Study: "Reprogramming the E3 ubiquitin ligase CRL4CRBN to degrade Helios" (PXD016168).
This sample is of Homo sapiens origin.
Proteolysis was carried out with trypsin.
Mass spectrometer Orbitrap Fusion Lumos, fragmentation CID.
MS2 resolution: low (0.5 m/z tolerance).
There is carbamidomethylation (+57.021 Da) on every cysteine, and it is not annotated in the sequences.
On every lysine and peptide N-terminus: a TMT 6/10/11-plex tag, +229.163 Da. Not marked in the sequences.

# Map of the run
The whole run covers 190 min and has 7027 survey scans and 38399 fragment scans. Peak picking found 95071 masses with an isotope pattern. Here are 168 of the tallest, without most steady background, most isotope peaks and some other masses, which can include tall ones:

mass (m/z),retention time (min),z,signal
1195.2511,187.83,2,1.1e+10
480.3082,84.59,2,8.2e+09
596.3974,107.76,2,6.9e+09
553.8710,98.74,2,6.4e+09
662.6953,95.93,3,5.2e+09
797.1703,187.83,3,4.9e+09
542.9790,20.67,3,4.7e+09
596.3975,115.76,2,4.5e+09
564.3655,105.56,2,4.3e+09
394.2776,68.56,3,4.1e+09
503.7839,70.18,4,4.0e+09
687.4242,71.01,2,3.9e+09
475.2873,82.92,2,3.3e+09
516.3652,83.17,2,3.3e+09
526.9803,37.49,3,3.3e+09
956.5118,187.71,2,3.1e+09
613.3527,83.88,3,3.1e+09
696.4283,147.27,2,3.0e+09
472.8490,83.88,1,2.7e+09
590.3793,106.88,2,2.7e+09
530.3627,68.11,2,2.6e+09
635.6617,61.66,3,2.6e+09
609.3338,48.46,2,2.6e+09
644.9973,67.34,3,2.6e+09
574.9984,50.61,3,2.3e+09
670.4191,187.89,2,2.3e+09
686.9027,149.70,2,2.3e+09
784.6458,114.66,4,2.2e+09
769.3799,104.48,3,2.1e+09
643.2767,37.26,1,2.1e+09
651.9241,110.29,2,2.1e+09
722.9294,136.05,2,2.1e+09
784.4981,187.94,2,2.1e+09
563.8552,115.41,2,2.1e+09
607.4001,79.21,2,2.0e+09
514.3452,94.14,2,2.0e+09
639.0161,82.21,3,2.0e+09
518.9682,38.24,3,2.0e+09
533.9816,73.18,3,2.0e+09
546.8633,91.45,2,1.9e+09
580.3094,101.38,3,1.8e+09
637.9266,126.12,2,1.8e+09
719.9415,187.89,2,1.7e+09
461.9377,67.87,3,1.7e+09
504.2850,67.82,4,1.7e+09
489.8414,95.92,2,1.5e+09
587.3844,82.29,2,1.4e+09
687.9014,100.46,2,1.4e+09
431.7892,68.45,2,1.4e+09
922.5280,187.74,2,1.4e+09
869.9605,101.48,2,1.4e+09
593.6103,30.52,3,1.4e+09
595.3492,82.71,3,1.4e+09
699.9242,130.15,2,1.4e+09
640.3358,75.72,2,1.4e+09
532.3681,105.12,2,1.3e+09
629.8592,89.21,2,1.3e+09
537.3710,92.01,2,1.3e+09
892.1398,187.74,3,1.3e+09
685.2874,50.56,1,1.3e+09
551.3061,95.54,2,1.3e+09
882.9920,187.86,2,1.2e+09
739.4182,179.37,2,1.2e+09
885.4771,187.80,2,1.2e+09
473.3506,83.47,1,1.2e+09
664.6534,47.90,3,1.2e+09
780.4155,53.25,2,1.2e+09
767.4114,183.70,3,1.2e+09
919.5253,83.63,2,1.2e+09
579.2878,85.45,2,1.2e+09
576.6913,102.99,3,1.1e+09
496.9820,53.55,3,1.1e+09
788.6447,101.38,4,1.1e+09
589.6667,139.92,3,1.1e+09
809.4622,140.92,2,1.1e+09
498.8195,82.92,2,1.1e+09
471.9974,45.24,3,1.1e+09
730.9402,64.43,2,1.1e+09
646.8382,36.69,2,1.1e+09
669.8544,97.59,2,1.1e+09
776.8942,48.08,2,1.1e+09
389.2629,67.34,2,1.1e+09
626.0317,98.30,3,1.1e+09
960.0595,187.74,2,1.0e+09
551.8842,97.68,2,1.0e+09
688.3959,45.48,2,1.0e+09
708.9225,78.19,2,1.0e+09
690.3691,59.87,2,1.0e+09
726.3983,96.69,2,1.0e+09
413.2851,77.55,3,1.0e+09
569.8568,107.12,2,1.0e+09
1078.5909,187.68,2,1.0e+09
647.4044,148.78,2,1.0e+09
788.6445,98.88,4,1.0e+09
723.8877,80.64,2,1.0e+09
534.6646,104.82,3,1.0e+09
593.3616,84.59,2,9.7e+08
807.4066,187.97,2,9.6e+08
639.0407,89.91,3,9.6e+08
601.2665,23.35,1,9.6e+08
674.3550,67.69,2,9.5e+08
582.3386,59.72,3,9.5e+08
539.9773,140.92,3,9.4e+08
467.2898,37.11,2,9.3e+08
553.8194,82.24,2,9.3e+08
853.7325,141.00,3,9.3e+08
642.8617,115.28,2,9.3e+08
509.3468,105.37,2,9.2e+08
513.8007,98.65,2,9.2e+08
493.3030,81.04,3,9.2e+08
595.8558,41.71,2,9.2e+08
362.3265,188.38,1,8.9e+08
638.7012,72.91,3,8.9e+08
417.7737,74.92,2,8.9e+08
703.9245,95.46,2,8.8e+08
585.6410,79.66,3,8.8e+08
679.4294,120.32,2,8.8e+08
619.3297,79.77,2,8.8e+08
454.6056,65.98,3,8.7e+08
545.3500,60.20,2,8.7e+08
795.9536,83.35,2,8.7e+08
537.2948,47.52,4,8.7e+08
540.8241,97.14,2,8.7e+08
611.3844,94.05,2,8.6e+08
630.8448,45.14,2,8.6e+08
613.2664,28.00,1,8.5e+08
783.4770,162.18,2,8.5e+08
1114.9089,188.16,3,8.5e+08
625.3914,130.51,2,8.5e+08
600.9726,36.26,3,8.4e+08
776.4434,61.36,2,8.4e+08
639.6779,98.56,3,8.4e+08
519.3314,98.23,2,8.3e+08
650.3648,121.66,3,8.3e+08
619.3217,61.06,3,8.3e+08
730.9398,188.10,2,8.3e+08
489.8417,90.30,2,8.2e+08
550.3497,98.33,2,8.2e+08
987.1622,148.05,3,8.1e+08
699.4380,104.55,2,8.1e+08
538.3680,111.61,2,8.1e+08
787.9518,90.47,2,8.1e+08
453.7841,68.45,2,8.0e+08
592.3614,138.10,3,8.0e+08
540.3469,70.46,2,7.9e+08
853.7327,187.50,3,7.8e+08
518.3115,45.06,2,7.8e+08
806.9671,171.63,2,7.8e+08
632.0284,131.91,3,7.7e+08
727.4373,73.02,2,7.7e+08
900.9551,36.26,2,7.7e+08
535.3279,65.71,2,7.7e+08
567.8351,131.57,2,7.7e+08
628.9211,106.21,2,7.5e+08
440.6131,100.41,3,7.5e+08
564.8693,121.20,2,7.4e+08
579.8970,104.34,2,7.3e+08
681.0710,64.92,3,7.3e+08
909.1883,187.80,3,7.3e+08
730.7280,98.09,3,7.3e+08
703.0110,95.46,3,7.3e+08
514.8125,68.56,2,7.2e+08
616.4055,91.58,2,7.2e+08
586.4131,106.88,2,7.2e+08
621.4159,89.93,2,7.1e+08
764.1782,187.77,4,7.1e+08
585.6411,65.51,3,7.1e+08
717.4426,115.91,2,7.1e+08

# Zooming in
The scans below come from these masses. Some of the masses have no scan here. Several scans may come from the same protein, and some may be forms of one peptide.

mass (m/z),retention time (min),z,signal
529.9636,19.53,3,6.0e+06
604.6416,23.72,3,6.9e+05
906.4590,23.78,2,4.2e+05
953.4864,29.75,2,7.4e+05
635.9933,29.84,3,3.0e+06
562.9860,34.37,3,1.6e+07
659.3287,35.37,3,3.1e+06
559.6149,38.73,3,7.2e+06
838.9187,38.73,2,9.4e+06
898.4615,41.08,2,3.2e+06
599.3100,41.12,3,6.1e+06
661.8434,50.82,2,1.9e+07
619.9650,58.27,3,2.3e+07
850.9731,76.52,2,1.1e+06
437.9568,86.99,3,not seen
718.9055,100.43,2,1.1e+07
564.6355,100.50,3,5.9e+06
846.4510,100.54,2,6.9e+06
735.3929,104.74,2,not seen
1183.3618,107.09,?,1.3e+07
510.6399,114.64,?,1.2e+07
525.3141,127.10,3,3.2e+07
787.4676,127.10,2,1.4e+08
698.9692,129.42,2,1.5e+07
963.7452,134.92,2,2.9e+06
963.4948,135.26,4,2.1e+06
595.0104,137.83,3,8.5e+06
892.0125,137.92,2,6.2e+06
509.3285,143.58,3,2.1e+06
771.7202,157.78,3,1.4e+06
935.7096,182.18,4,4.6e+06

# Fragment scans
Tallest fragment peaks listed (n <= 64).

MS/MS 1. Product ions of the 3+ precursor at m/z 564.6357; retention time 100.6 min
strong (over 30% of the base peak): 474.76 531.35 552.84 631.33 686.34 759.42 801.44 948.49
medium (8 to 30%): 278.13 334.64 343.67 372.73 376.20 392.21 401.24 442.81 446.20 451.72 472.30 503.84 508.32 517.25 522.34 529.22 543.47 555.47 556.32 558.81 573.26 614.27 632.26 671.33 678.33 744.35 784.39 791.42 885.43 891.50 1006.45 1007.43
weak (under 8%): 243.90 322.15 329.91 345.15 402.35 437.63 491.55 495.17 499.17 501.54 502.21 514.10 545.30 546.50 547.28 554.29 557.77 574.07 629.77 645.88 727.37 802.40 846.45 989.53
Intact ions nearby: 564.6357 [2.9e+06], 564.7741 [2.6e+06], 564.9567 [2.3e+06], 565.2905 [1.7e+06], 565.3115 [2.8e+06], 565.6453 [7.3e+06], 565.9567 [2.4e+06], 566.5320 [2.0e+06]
Ranking:
  NQTIDFLNDNIR (99%)
Source protein: Tetraspanin-15 (TSPAN15, O95858)
Peak labels: 517.25: y4; 631.33: y5; 744.35: y6; 372.73: y6^2; 891.50: y7; 446.20: y7^2; 1006.45: y8; 503.84: y8^2; 472.30: b2; 573.26: b3; 686.34: b4; 801.44: b5; 948.49: b6; 474.76: b6^2; 531.35: b7^2; 645.88: b9^2; 759.42: b11^2; 499.17: y4-H2O; 614.27: y5-NH3; 727.37: y6-NH3; 784.39: b5-NH3; 522.34: b7-H2O^2; 545.30: a3; 558.81: precursor-H2O^3; 574.07: b3+i; 632.26: y5+i; 802.40: b5+i; 1007.43: y8+i

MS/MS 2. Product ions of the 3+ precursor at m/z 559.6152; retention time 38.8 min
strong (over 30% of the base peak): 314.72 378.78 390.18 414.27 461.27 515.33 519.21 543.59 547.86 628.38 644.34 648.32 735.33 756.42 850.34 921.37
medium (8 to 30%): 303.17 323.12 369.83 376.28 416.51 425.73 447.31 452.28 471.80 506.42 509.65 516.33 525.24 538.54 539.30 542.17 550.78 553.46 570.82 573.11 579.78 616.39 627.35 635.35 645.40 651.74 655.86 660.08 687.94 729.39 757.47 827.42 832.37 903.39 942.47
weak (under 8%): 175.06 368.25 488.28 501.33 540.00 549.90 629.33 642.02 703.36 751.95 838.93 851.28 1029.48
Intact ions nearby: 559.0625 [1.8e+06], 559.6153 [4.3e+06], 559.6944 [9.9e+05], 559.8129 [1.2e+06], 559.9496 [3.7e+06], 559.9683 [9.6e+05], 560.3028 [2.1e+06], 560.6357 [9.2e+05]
Ranking:
  LGDLQADSEESQR (99%)
Source protein: Unconventional myosin-XVIIIa (MYO18A, Q92614)
Peak labels: 175.06: y1; 303.17: y2; 390.18: y3; 519.21: y4; 648.32: y5; 735.33: y6; 368.25: y6^2; 850.34: y7; 425.73: y7^2; 921.37: y8; 461.27: y8^2; 525.24: y9^2; 628.38: b4; 756.42: b5; 827.42: b6; 414.27: b6^2; 942.47: b7; 471.80: b7^2; 1029.48: b8; 579.78: b9^2; 644.34: b10^2; 687.94: b11^2; 751.95: b12^2; 501.33: y4-H2O; 832.37: y7-H2O; 903.39: y8-H2O; 452.28: y8-H2O^2; 506.42: b8-H2O^2; 570.82: b9-H2O^2; 635.35: b10-H2O^2; 515.33: b3 or b8^2; 629.33: b4+i; 757.47: b5+i; 851.28: y7+i

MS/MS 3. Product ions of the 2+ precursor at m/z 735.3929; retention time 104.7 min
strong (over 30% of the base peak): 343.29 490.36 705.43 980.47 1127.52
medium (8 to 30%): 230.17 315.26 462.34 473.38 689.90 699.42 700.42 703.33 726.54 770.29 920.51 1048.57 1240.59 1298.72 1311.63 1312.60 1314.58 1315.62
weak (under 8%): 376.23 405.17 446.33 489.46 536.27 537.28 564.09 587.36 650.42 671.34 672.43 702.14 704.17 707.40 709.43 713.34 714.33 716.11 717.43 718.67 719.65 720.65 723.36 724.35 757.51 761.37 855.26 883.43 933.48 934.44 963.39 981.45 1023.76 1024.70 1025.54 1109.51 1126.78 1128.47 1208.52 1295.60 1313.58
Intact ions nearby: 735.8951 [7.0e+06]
Ranking:
  LFPIGYQCSR (99%)
Source protein: Histone-lysine N-methyltransferase 2A (KMT2A, Q03164) (or a close relative)
Peak labels: 713.34: y5; 770.29: y6; 883.43: y7; 980.47: y8; 1127.52: y9; 343.29: b1; 490.36: b2; 587.36: b3; 700.42: b4; 757.51: b5; 920.51: b6; 1048.57: b7; 1208.52: b8; 1295.60: b9; 405.17: y3-NH3; 963.39: y8-NH3; 1109.51: y9-H2O; 315.26: a1; 462.34: a2; 726.54: precursor-H2O^2; 981.45: y8+i; 1128.47: y9+i

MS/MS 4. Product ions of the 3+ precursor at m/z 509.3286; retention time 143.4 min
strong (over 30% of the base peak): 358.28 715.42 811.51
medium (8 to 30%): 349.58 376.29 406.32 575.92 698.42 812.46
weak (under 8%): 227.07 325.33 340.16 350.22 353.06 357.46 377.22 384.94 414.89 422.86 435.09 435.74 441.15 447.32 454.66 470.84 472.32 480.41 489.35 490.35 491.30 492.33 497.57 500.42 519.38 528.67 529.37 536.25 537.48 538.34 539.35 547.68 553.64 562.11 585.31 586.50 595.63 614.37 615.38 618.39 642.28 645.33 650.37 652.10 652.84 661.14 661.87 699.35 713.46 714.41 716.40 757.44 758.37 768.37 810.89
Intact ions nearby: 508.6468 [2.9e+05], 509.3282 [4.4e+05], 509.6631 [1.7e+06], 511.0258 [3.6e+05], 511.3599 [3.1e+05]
Ranking:
  NQLLIPELK (99%)
Source protein: Chromodomain-helicase-DNA-binding protein 6 (CHD6, Q8TD26)
Peak labels: 376.29: y1; 489.35: y2; 715.42: y4; 414.89: y5^2; 585.31: b3; 698.42: b4; 811.51: b5; 575.92: b8^2; 349.58: b4^2 or y4-H2O^2; 358.28: y4^2 or y1-H2O; 377.22: y1+i; 490.35: y2+i; 699.35: b4+i; 716.40: y4+i; 812.46: b5+i

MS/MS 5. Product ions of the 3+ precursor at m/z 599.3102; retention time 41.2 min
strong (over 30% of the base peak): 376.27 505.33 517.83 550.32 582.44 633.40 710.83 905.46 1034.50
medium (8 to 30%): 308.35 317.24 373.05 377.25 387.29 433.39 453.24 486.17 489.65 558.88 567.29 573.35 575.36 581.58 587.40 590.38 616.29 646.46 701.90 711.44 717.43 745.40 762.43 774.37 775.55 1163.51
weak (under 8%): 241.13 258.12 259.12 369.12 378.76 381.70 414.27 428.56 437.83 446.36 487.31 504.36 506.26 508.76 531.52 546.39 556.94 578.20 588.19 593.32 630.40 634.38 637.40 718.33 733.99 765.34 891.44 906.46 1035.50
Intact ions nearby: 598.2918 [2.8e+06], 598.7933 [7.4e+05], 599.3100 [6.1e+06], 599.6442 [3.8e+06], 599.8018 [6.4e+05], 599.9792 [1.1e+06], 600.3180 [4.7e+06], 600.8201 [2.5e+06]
Ranking:
  AIDTSGMEEQEK (99%)
Source protein: Protein EFR3 homolog A (EFR3A, Q14156)
Peak labels: 376.27: y1; 505.33: y2; 633.40: y3; 317.24: y3^2; 762.43: y4; 381.70: y4^2; 891.44: y5; 446.36: y5^2; 414.27: b2; 630.40: b4; 717.43: b5; 774.37: b6; 905.46: b7; 453.24: b7^2; 1034.50: b8; 517.83: b8^2; 1163.51: b9; 582.44: b9^2; 646.46: b10^2; 710.83: b11^2; 616.29: y3-NH3; 745.40: y4-NH3; 378.76: b6-H2O^2; 508.76: b8-H2O^2; 573.35: b9-H2O^2; 637.40: b10-H2O^2; 701.90: b11-H2O^2; 593.32: precursor-H2O^3; 377.25: y1+i; 506.26: y2+i; 718.33: b5+i; 775.55: b6+i; 906.46: b7+i; 1035.50: b8+i

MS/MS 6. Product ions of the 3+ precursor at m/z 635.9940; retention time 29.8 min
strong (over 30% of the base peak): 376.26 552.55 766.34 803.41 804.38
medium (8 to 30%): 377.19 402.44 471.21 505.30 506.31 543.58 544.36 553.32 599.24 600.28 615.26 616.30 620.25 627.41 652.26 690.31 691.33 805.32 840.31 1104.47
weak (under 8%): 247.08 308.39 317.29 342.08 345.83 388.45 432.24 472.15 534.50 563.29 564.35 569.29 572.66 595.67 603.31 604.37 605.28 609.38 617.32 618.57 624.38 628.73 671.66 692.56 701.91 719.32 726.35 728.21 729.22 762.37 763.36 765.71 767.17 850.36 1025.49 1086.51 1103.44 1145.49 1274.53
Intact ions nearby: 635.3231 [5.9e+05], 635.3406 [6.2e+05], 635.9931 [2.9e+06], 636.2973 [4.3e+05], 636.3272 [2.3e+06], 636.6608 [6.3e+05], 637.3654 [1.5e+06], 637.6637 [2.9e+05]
Ranking:
  AM[Oxidation]GQGLPDEEQEK (98%)
Source protein: Ribosomal biogenesis protein LAS1L (LAS1L, Q9Y4W2)
Peak labels: 376.26: y1; 505.30: y2; 762.37: y4; 1103.44: y7; 552.55: y7^2; 690.31: b5; 402.44: b6^2; 766.34: b12^2; 1086.51: y7-NH3; 615.26: b4-H2O or y3-H2O; 616.30: b4-NH3 or y3-NH3; 803.41: b6 or y12^2; 377.19: y1+i; 506.31: y2+i; 763.36: y4+i

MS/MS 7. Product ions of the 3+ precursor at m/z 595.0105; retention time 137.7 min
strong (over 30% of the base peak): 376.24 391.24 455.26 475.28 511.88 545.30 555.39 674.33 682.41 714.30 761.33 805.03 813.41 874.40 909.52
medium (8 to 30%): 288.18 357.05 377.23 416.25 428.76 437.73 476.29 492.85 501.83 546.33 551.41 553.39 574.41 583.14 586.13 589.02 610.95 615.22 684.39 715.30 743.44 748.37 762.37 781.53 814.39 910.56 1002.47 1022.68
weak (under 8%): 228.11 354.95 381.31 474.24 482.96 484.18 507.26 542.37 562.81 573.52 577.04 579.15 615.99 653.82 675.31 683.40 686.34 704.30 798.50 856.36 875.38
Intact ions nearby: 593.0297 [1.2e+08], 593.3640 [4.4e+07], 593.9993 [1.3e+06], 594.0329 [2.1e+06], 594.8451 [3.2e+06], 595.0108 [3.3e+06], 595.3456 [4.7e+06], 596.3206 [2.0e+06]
Ranking:
  PLIEVQLSEEQIR (99%)
Source protein: Unconventional myosin-XVIIIa (MYO18A, Q92614)
Peak labels: 288.18: y2; 416.25: y3; 545.30: y4; 674.33: y5; 761.33: y6; 381.31: y6^2; 874.40: y7; 437.73: y7^2; 1002.47: y8; 501.83: y8^2; 551.41: y9^2; 553.39: b3; 682.41: b4; 781.53: b5; 909.52: b6; 455.26: b6^2; 1022.68: b7; 511.88: b7^2; 555.39: b8^2; 684.39: b10^2; 748.37: b11^2; 805.03: b12^2; 428.76: y7-H2O^2; 492.85: y8-H2O^2; 542.37: y9-H2O^2; 610.95: b9-H2O^2; 589.02: precursor-H2O^3; 546.33: y4+i; 675.31: y5+i; 683.40: b4+i; 762.37: y6+i; 875.38: y7+i; 910.56: b6+i

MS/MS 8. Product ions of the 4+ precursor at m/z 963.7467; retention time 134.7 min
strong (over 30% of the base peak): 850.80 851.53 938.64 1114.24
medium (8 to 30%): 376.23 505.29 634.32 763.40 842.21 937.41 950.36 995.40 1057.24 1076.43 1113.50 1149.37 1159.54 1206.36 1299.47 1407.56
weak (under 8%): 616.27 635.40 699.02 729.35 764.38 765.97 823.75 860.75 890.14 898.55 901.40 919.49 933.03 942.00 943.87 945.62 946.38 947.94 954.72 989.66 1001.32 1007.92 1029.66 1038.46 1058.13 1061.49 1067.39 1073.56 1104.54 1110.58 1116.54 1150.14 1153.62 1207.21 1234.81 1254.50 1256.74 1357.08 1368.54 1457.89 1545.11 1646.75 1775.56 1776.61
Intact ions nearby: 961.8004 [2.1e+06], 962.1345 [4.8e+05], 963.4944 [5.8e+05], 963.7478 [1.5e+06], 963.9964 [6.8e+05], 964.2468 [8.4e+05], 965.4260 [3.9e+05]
Ranking:
  QEELLGELDSKPDTVIANGEDTTSSEEEK as its M+1 isotope (95%)
Source protein: Unconventional prefoldin RPB5 interactor 1 (URI1, O94763)
Peak labels: 376.23: y1; 505.29: y2; 634.32: y3; 763.40: y4; 937.41: y6; 1038.46: y7; 1076.43: y18^2; 729.35: b4; 1256.74: b9; 850.80: b11^2; 1057.24: b15^2; 1149.37: b17^2; 1206.36: b18^2; 1234.81: b19^2; 1299.47: b20^2; 1407.56: b22^2; 1457.89: b23^2; 1104.54: b16-H2O^2; 1113.50: b16^2 or a8; 635.40: y3+i; 764.38: y4+i

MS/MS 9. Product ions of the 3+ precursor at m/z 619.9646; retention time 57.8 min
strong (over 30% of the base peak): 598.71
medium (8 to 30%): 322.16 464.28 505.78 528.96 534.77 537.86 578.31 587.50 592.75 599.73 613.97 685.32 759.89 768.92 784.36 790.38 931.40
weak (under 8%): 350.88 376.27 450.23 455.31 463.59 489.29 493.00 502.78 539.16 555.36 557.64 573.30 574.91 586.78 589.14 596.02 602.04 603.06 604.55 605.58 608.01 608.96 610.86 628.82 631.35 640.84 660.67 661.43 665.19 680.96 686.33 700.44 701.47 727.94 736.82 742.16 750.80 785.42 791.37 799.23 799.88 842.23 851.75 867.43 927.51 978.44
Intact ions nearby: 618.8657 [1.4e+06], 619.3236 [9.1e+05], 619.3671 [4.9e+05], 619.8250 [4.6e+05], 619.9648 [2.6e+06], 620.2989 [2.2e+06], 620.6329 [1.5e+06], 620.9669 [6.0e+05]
Ranking:
  QGYPDHM[Oxidation]VFSEFR (99%)
Source protein: Unconventional myosin-XVIIIa (MYO18A, Q92614)
Peak labels: 322.16: y2; 685.32: y5; 784.36: y6; 931.40: y7; 534.77: y8^2; 592.75: y9^2; 640.84: y10^2; 578.31: b3; 790.38: b5; 927.51: b6; 464.28: b6^2; 537.86: b7^2; 587.50: b8^2; 768.92: b11^2; 528.96: b7-H2O^2; 759.89: b11-H2O^2; 613.97: precursor-H2O^3; 686.33: y5+i; 785.42: y6+i; 791.37: b5+i

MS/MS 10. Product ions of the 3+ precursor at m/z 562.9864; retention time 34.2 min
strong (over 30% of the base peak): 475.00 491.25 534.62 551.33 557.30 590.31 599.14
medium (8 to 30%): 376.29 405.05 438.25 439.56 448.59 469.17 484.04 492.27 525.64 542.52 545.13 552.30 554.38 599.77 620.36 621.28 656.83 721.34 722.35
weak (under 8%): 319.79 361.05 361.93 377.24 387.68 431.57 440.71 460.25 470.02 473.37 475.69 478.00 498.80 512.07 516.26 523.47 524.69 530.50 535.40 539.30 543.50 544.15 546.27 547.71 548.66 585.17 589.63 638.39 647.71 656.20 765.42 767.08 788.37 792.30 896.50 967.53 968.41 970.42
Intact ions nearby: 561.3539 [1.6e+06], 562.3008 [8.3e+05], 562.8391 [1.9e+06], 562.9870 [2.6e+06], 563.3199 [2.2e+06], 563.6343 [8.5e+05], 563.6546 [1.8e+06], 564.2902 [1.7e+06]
Ranking:
  HSLALGSATEDK (99%)
Source protein: Nucleoporin NUP188 (NUP188, Q5SRE5)
Peak labels: 376.29: y1; 491.25: y2; 620.36: y3; 721.34: y4; 792.30: y5; 469.17: y7^2; 638.39: b4; 405.05: b6^2; 448.59: b7^2; 484.04: b8^2; 534.62: b9^2; 599.14: b10^2; 656.83: b11^2; 475.00: b8-H2O^2; 539.30: a3; 525.64: y8^2 or b9-H2O^2; 557.30: precursor-H2O^3; 377.24: y1+i

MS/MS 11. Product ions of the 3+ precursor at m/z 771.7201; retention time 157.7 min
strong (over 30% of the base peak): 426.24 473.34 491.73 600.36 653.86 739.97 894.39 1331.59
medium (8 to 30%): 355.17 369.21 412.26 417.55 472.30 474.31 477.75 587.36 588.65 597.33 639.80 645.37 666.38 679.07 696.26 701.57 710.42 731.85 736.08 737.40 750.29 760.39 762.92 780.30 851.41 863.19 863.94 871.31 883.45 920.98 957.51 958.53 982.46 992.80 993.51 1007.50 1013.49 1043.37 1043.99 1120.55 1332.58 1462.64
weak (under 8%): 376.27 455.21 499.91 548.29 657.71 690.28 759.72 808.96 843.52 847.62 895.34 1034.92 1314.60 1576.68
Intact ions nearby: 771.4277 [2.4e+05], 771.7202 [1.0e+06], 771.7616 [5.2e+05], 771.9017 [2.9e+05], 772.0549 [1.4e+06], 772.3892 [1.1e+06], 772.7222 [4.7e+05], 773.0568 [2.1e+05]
Ranking:
  GANQHNMPNLINTMMELR (99%)
Source protein: Chromodomain-helicase-DNA-binding protein 6 (CHD6, Q8TD26)
Peak labels: 548.29: y4; 780.30: y6; 894.39: y7; 1007.50: y8; 1120.55: y9; 1331.59: y11; 666.38: y11^2; 1462.64: y12; 731.85: y12^2; 1576.68: y13; 472.30: b3; 600.36: b4; 737.40: b5; 369.21: b5^2; 851.41: b6; 426.24: b6^2; 982.46: b7; 491.73: b7^2; 597.33: b9^2; 653.86: b10^2; 710.42: b11^2; 883.45: b14^2; 1013.49: b16^2; 1314.60: y11-NH3; 455.21: b3-NH3; 701.57: b11-H2O^2; 808.96: b13-H2O^2; 895.34: y7+i; 1332.58: y11+i

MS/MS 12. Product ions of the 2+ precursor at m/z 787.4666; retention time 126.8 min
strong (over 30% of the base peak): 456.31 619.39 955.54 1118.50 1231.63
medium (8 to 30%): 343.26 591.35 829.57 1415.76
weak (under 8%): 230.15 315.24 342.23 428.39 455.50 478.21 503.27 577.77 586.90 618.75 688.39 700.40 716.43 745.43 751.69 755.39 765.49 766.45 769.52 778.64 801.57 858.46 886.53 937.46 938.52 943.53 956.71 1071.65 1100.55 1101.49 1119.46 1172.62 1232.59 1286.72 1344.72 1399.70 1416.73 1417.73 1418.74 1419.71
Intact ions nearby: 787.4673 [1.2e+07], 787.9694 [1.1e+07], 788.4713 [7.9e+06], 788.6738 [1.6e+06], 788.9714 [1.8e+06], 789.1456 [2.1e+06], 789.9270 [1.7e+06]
Ranking:
  LLYPLGGQTNLR (99%)
Source protein: Nucleoporin NUP188 (NUP188, Q5SRE5)
Peak labels: 503.27: y4; 745.43: y7; 858.46: y8; 955.54: y9; 1118.50: y10; 1231.63: y11; 343.26: b1; 456.31: b2; 619.39: b3; 716.43: b4; 829.57: b5; 886.53: b6; 943.53: b7; 1071.65: b8; 1172.62: b9; 1286.72: b10; 1399.70: b11; 937.46: y9-H2O; 938.52: y9-NH3; 1100.55: y10-H2O; 315.24: a1; 428.39: a2; 591.35: a3; 801.57: a5; 778.64: precursor-H2O^2; 956.71: y9+i; 1119.46: y10+i; 1232.59: y11+i

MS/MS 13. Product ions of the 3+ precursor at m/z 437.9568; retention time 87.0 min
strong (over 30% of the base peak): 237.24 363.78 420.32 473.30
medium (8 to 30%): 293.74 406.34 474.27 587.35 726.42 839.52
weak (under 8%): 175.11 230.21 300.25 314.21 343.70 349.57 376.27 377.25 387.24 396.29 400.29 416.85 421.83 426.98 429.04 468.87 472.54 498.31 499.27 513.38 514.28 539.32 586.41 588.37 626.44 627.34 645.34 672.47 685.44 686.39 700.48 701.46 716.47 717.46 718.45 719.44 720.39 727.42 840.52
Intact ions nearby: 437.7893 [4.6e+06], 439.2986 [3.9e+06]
Ranking:
  HFLVIPK (98%)
Source protein: Adenosine 5'-monophosphoramidase HINT1 (HINT1, P49773) (or a close relative)
Peak labels: 376.27: y1; 473.30: y2; 237.24: y2^2; 586.41: y3; 293.74: y3^2; 685.44: y4; 627.34: b3; 314.21: b3^2; 726.42: b4; 363.78: b4^2; 839.52: b5; 420.32: b5^2; 474.27: y2+i; 686.39: y4+i; 727.42: b4+i; 840.52: b5+i

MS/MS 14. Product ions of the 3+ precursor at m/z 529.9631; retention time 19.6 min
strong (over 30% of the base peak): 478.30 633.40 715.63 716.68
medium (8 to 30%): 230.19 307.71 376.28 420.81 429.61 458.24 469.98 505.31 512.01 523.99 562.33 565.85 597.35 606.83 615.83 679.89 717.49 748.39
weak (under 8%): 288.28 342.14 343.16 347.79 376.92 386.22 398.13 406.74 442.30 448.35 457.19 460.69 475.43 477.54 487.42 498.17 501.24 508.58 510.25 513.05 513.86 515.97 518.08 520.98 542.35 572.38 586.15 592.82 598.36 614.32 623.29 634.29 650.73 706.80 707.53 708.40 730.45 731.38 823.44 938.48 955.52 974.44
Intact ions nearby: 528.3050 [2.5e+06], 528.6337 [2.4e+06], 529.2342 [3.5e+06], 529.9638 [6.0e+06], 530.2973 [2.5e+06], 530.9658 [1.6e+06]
Ranking:
  IDRPEDAGEK (99%)
Source protein: Histone-lysine N-methyltransferase 2A (KMT2A, Q03164)
Peak labels: 376.28: y1; 505.31: y2; 562.33: y3; 633.40: y4; 748.39: y5; 974.44: y7; 565.85: y8^2; 623.29: y9^2; 458.24: b2; 307.71: b3^2; 420.81: b5^2; 955.52: b6; 478.30: b6^2; 513.86: b7^2; 542.35: b8^2; 606.83: b9^2; 597.35: b3-NH3; 823.44: b5-NH3; 938.48: b6-NH3; 523.99: precursor-H2O^3; 598.36: b3-NH3+i; 634.29: y4+i

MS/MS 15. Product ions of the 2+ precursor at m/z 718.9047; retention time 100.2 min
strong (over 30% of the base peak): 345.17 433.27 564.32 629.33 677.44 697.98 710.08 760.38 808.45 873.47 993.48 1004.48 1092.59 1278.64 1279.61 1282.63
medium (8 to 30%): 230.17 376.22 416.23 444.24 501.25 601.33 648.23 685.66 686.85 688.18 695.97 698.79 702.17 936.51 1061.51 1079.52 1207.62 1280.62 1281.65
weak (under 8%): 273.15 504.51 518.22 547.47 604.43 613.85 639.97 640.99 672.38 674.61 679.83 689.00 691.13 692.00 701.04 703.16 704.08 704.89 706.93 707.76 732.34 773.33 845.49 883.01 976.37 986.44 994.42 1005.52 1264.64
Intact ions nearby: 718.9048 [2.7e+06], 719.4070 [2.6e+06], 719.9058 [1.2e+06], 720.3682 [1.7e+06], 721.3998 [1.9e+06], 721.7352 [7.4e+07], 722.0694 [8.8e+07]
Ranking:
  DVGQMLMGK (99%)
Source protein: DNA repair protein SWI5 homolog (SWI5, Q1ZZU3)
Peak labels: 376.22: y1; 433.27: y2; 564.32: y3; 677.44: y4; 808.45: y5; 936.51: y6; 993.48: y7; 1092.59: y8; 345.17: b1; 444.24: b2; 501.25: b3; 629.33: b4; 760.38: b5; 873.47: b6; 1004.48: b7; 1061.51: b8; 986.44: b7-H2O; 601.33: a4; 732.34: a5; 845.49: a6; 416.23: a2 or y2-NH3; 710.08: precursor-H2O^2; 994.42: y7+i; 1005.52: b7+i

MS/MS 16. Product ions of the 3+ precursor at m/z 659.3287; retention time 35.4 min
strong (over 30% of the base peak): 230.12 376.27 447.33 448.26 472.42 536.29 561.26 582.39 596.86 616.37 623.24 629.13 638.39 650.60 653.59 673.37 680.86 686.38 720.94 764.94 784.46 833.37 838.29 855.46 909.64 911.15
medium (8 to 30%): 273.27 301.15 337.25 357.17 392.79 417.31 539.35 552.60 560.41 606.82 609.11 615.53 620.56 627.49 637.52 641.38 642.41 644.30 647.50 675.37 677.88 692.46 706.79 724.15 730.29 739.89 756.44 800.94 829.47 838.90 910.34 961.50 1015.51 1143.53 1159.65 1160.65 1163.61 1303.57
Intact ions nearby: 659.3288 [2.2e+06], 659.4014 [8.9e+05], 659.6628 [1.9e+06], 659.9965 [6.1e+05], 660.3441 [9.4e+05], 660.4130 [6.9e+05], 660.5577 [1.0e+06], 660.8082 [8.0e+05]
Ranking:
  AFPAPAACQCHCK (99%)
Source protein: Chromodomain-helicase-DNA-binding protein 6 (CHD6, Q8TD26)
Peak labels: 376.27: y1; 536.29: y2; 673.37: y3; 337.25: y3^2; 833.37: y4; 417.31: y4^2; 961.50: y5; 561.26: y6^2; 596.86: y7^2; 680.86: y9^2; 764.94: y11^2; 838.29: y12^2; 301.15: b1; 448.26: b2; 616.37: b4; 357.17: b5^2; 784.46: b6; 392.79: b6^2; 855.46: b7; 1015.51: b8; 1143.53: b9; 1303.57: b10; 720.94: b11^2; 800.94: b12^2; 273.27: a1 or b3^2; 653.59: precursor-H2O^3

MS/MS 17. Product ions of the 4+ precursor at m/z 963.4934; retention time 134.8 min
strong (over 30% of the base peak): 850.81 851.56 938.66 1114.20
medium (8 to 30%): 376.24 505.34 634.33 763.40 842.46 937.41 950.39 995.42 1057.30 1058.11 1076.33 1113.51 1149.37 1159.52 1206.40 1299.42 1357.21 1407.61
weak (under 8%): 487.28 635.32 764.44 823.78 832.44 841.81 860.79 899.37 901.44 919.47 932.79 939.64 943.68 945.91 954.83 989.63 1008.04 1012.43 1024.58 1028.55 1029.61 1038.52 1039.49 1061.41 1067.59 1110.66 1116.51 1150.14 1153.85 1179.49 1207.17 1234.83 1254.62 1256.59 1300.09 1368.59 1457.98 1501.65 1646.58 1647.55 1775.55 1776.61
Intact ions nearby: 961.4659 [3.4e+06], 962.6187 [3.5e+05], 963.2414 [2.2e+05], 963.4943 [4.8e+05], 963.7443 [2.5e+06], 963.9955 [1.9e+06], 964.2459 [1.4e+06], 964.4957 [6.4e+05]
Ranking:
  QEELLGELDSKPDTVIANGEDTTSSEEEK (99%)
Source protein: Unconventional prefoldin RPB5 interactor 1 (URI1, O94763)
Peak labels: 376.24: y1; 505.34: y2; 634.33: y3; 763.40: y4; 937.41: y6; 1038.52: y7; 1076.33: y18^2; 842.46: b5; 1028.55: b7; 1256.59: b9; 850.81: b11^2; 1008.04: b14^2; 1057.30: b15^2; 1113.51: b16^2; 1149.37: b17^2; 1206.40: b18^2; 1234.83: b19^2; 1299.42: b20^2; 1407.61: b22^2; 1457.98: b23^2; 832.44: y5-H2O; 635.32: y3+i; 764.44: y4+i; 1039.49: y7+i

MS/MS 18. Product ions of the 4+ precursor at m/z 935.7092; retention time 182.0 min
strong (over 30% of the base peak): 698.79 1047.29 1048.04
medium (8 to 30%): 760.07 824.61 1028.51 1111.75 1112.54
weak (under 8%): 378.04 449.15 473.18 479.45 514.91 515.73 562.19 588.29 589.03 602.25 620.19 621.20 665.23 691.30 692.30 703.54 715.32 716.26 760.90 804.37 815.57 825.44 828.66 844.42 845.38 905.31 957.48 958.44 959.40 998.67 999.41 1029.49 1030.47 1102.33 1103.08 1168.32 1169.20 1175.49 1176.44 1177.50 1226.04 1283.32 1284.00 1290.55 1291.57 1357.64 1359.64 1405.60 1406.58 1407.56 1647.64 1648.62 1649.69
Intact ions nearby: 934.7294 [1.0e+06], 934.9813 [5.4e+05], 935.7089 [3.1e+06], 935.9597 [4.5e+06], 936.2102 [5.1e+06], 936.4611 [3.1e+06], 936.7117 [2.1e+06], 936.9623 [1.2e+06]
Ranking:
  EENIELAFDDLEPPTDDSVAAVDQASHQSLVR (90%)
Source protein: Unconventional myosin-XVIIIa (MYO18A, Q92614)
Peak labels: 449.15: y8^2; 691.30: y13^2; 1047.29: y20^2; 698.79: y20^3; 1111.75: y21^2; 1168.32: y22^2; 715.32: b4; 844.42: b5; 957.48: b6; 1028.51: b7; 1175.49: b8; 1405.60: b10; 760.07: b11^2; 1647.64: b12; 824.61: b12^2; 716.26: b4+i; 845.38: b5+i; 958.44: b6+i; 1648.62: b12+i

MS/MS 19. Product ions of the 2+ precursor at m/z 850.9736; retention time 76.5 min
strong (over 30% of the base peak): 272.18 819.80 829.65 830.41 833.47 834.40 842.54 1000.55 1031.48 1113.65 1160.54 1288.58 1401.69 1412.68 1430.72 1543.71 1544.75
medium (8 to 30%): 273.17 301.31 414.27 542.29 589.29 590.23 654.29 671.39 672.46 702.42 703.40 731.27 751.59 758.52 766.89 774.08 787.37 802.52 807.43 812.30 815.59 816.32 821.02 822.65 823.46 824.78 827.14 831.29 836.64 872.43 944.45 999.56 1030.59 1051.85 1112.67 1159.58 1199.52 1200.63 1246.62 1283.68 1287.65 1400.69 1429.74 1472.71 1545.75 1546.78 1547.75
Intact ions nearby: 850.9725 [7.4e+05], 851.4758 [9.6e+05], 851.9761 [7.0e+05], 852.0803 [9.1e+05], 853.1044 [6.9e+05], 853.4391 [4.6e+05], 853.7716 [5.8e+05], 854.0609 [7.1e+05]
Ranking:
  ALQESLQLSTEPR (99%)
Source protein: Ankyrin repeat domain-containing protein 13D (ANKRD13D, Q6ZTN6)
Peak labels: 272.18: y2; 589.29: y5; 702.42: y6; 830.41: y7; 1030.59: y9; 1159.58: y10; 1287.65: y11; 1400.69: y12; 301.31: b1; 414.27: b2; 542.29: b3; 671.39: b4; 758.52: b5; 999.56: b7; 1112.67: b8; 1199.52: b9; 1429.74: b11; 654.29: b4-NH3; 1283.68: b10-NH3; 1412.68: b11-NH3; 831.29: y7+i

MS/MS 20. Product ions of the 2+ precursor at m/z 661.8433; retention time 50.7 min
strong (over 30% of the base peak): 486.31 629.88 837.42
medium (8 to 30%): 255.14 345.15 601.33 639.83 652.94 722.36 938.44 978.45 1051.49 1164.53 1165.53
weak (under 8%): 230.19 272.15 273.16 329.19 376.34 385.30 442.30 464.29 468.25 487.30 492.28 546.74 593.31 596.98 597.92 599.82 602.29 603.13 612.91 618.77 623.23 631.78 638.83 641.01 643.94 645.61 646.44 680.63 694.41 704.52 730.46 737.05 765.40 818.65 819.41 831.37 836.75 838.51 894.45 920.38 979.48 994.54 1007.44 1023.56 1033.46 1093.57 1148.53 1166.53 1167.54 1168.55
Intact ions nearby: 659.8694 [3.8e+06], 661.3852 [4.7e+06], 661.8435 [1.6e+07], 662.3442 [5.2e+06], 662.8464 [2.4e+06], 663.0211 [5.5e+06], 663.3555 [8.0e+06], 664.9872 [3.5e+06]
Ranking:
  DFTEDTIPR (99%)
Source protein: Isoform 2 of Methyl-CpG-binding domain protein 4 (MBD4, O95243-2)
Peak labels: 272.15: y2; 486.31: y4; 601.33: y5; 730.46: y6; 831.37: y7; 978.45: y8; 345.15: b1; 492.28: b2; 593.31: b3; 722.36: b4; 837.42: b5; 938.44: b6; 1051.49: b7; 1148.53: b8; 255.14: y2-NH3; 468.25: y4-H2O; 819.41: b5-H2O; 920.38: b6-H2O; 1033.46: b7-H2O; 464.29: a2; 652.94: precursor-H2O^2; 487.30: y4+i; 602.29: y5+i; 838.51: b5+i; 979.48: y8+i

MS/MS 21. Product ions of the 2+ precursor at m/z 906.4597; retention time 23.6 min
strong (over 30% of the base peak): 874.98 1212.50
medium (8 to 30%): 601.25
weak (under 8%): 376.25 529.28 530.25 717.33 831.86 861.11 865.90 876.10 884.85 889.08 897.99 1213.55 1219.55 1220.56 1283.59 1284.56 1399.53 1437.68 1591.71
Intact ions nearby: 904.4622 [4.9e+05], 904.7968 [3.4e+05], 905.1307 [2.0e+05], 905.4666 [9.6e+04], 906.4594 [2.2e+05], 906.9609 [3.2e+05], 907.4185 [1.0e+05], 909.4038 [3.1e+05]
Ranking:
  AIDTSGM[Oxidation]EEQEK (90%)
Source protein: Protein EFR3 homolog A (EFR3A, Q14156)
Peak labels: 376.25: y1; 529.28: b3; 717.33: b5; 530.25: b3+i

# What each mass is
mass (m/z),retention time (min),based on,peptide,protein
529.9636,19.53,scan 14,IDRPEDAGEK,KMT2A
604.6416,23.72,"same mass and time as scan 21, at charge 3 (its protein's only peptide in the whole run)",AIDTSGM[Oxidation]EEQEK,EFR3A (rests on one peptide)
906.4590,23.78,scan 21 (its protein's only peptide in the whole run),AIDTSGM[Oxidation]EEQEK,EFR3A (rests on one peptide)
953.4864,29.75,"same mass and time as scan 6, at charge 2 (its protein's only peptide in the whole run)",AM[Oxidation]GQGLPDEEQEK,LAS1L (rests on one peptide)
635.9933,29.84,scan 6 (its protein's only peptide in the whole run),AM[Oxidation]GQGLPDEEQEK,LAS1L (rests on one peptide)
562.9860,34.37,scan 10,HSLALGSATEDK,NUP188
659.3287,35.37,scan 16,AFPAPAACQCHCK,CHD6
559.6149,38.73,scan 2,LGDLQADSEESQR,MYO18A
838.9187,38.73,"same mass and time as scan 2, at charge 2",LGDLQADSEESQR,MYO18A
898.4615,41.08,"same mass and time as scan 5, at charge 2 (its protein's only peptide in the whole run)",AIDTSGMEEQEK,EFR3A (rests on one peptide)
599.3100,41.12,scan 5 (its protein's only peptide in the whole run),AIDTSGMEEQEK,EFR3A (rests on one peptide)
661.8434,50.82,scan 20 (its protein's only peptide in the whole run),DFTEDTIPR,MBD4 (rests on one peptide)
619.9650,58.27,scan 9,QGYPDHM[Oxidation]VFSEFR,MYO18A
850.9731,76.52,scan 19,ALQESLQLSTEPR,ANKRD13D
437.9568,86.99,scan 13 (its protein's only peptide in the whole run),HFLVIPK,HINT1 (or a close relative) (rests on one peptide)
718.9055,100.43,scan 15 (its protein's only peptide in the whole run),DVGQMLMGK,SWI5 (rests on one peptide)
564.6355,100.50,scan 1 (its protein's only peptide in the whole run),NQTIDFLNDNIR,TSPAN15 (rests on one peptide)
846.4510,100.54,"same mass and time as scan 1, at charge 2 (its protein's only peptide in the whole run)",NQTIDFLNDNIR,TSPAN15 (rests on one peptide)
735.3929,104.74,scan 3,LFPIGYQCSR,KMT2A (or a close relative)
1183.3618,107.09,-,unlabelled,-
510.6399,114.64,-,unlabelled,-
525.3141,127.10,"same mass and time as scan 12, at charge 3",LLYPLGGQTNLR,NUP188
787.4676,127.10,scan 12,LLYPLGGQTNLR,NUP188
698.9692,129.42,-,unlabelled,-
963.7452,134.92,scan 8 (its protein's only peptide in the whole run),QEELLGELDSKPDTVIANGEDTTSSEEEK as its M+1 isotope,URI1 (rests on one peptide)
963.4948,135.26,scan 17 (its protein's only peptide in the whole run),QEELLGELDSKPDTVIANGEDTTSSEEEK,URI1 (rests on one peptide)
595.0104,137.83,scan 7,PLIEVQLSEEQIR,MYO18A
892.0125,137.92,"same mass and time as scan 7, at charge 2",PLIEVQLSEEQIR,MYO18A
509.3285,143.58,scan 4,NQLLIPELK,CHD6
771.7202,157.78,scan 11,GANQHNMPNLINTMMELR,CHD6
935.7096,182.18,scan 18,EENIELAFDDLEPPTDDSVAAVDQASHQSLVR,MYO18A

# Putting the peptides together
- Scans 2, 7, 9 and 18: 4 peptides of Unconventional myosin-XVIIIa (MYO18A, Q92614). These scans cover residues 837-868, 1110-1122, 1245-1257 and 1411-1423 of its 2054 residues.
- Scans 3 and 14: 2 peptides of Histone-lysine N-methyltransferase 2A (KMT2A, Q03164). These scans cover residues 2044-2053 and 2755-2764 of its 3969 residues. 1 of the peptides could also come from a close relative.
- Scans 4, 11 and 16: 3 peptides of Chromodomain-helicase-DNA-binding protein 6 (CHD6, Q8TD26). These scans cover residues 725-742, 1191-1199 and 1929-1941 of its 2715 residues.
- Scans 10 and 12: 2 peptides of Nucleoporin NUP188 (NUP188, Q5SRE5). These scans cover residues 501-512 and 1251-1262 of its 1749 residues.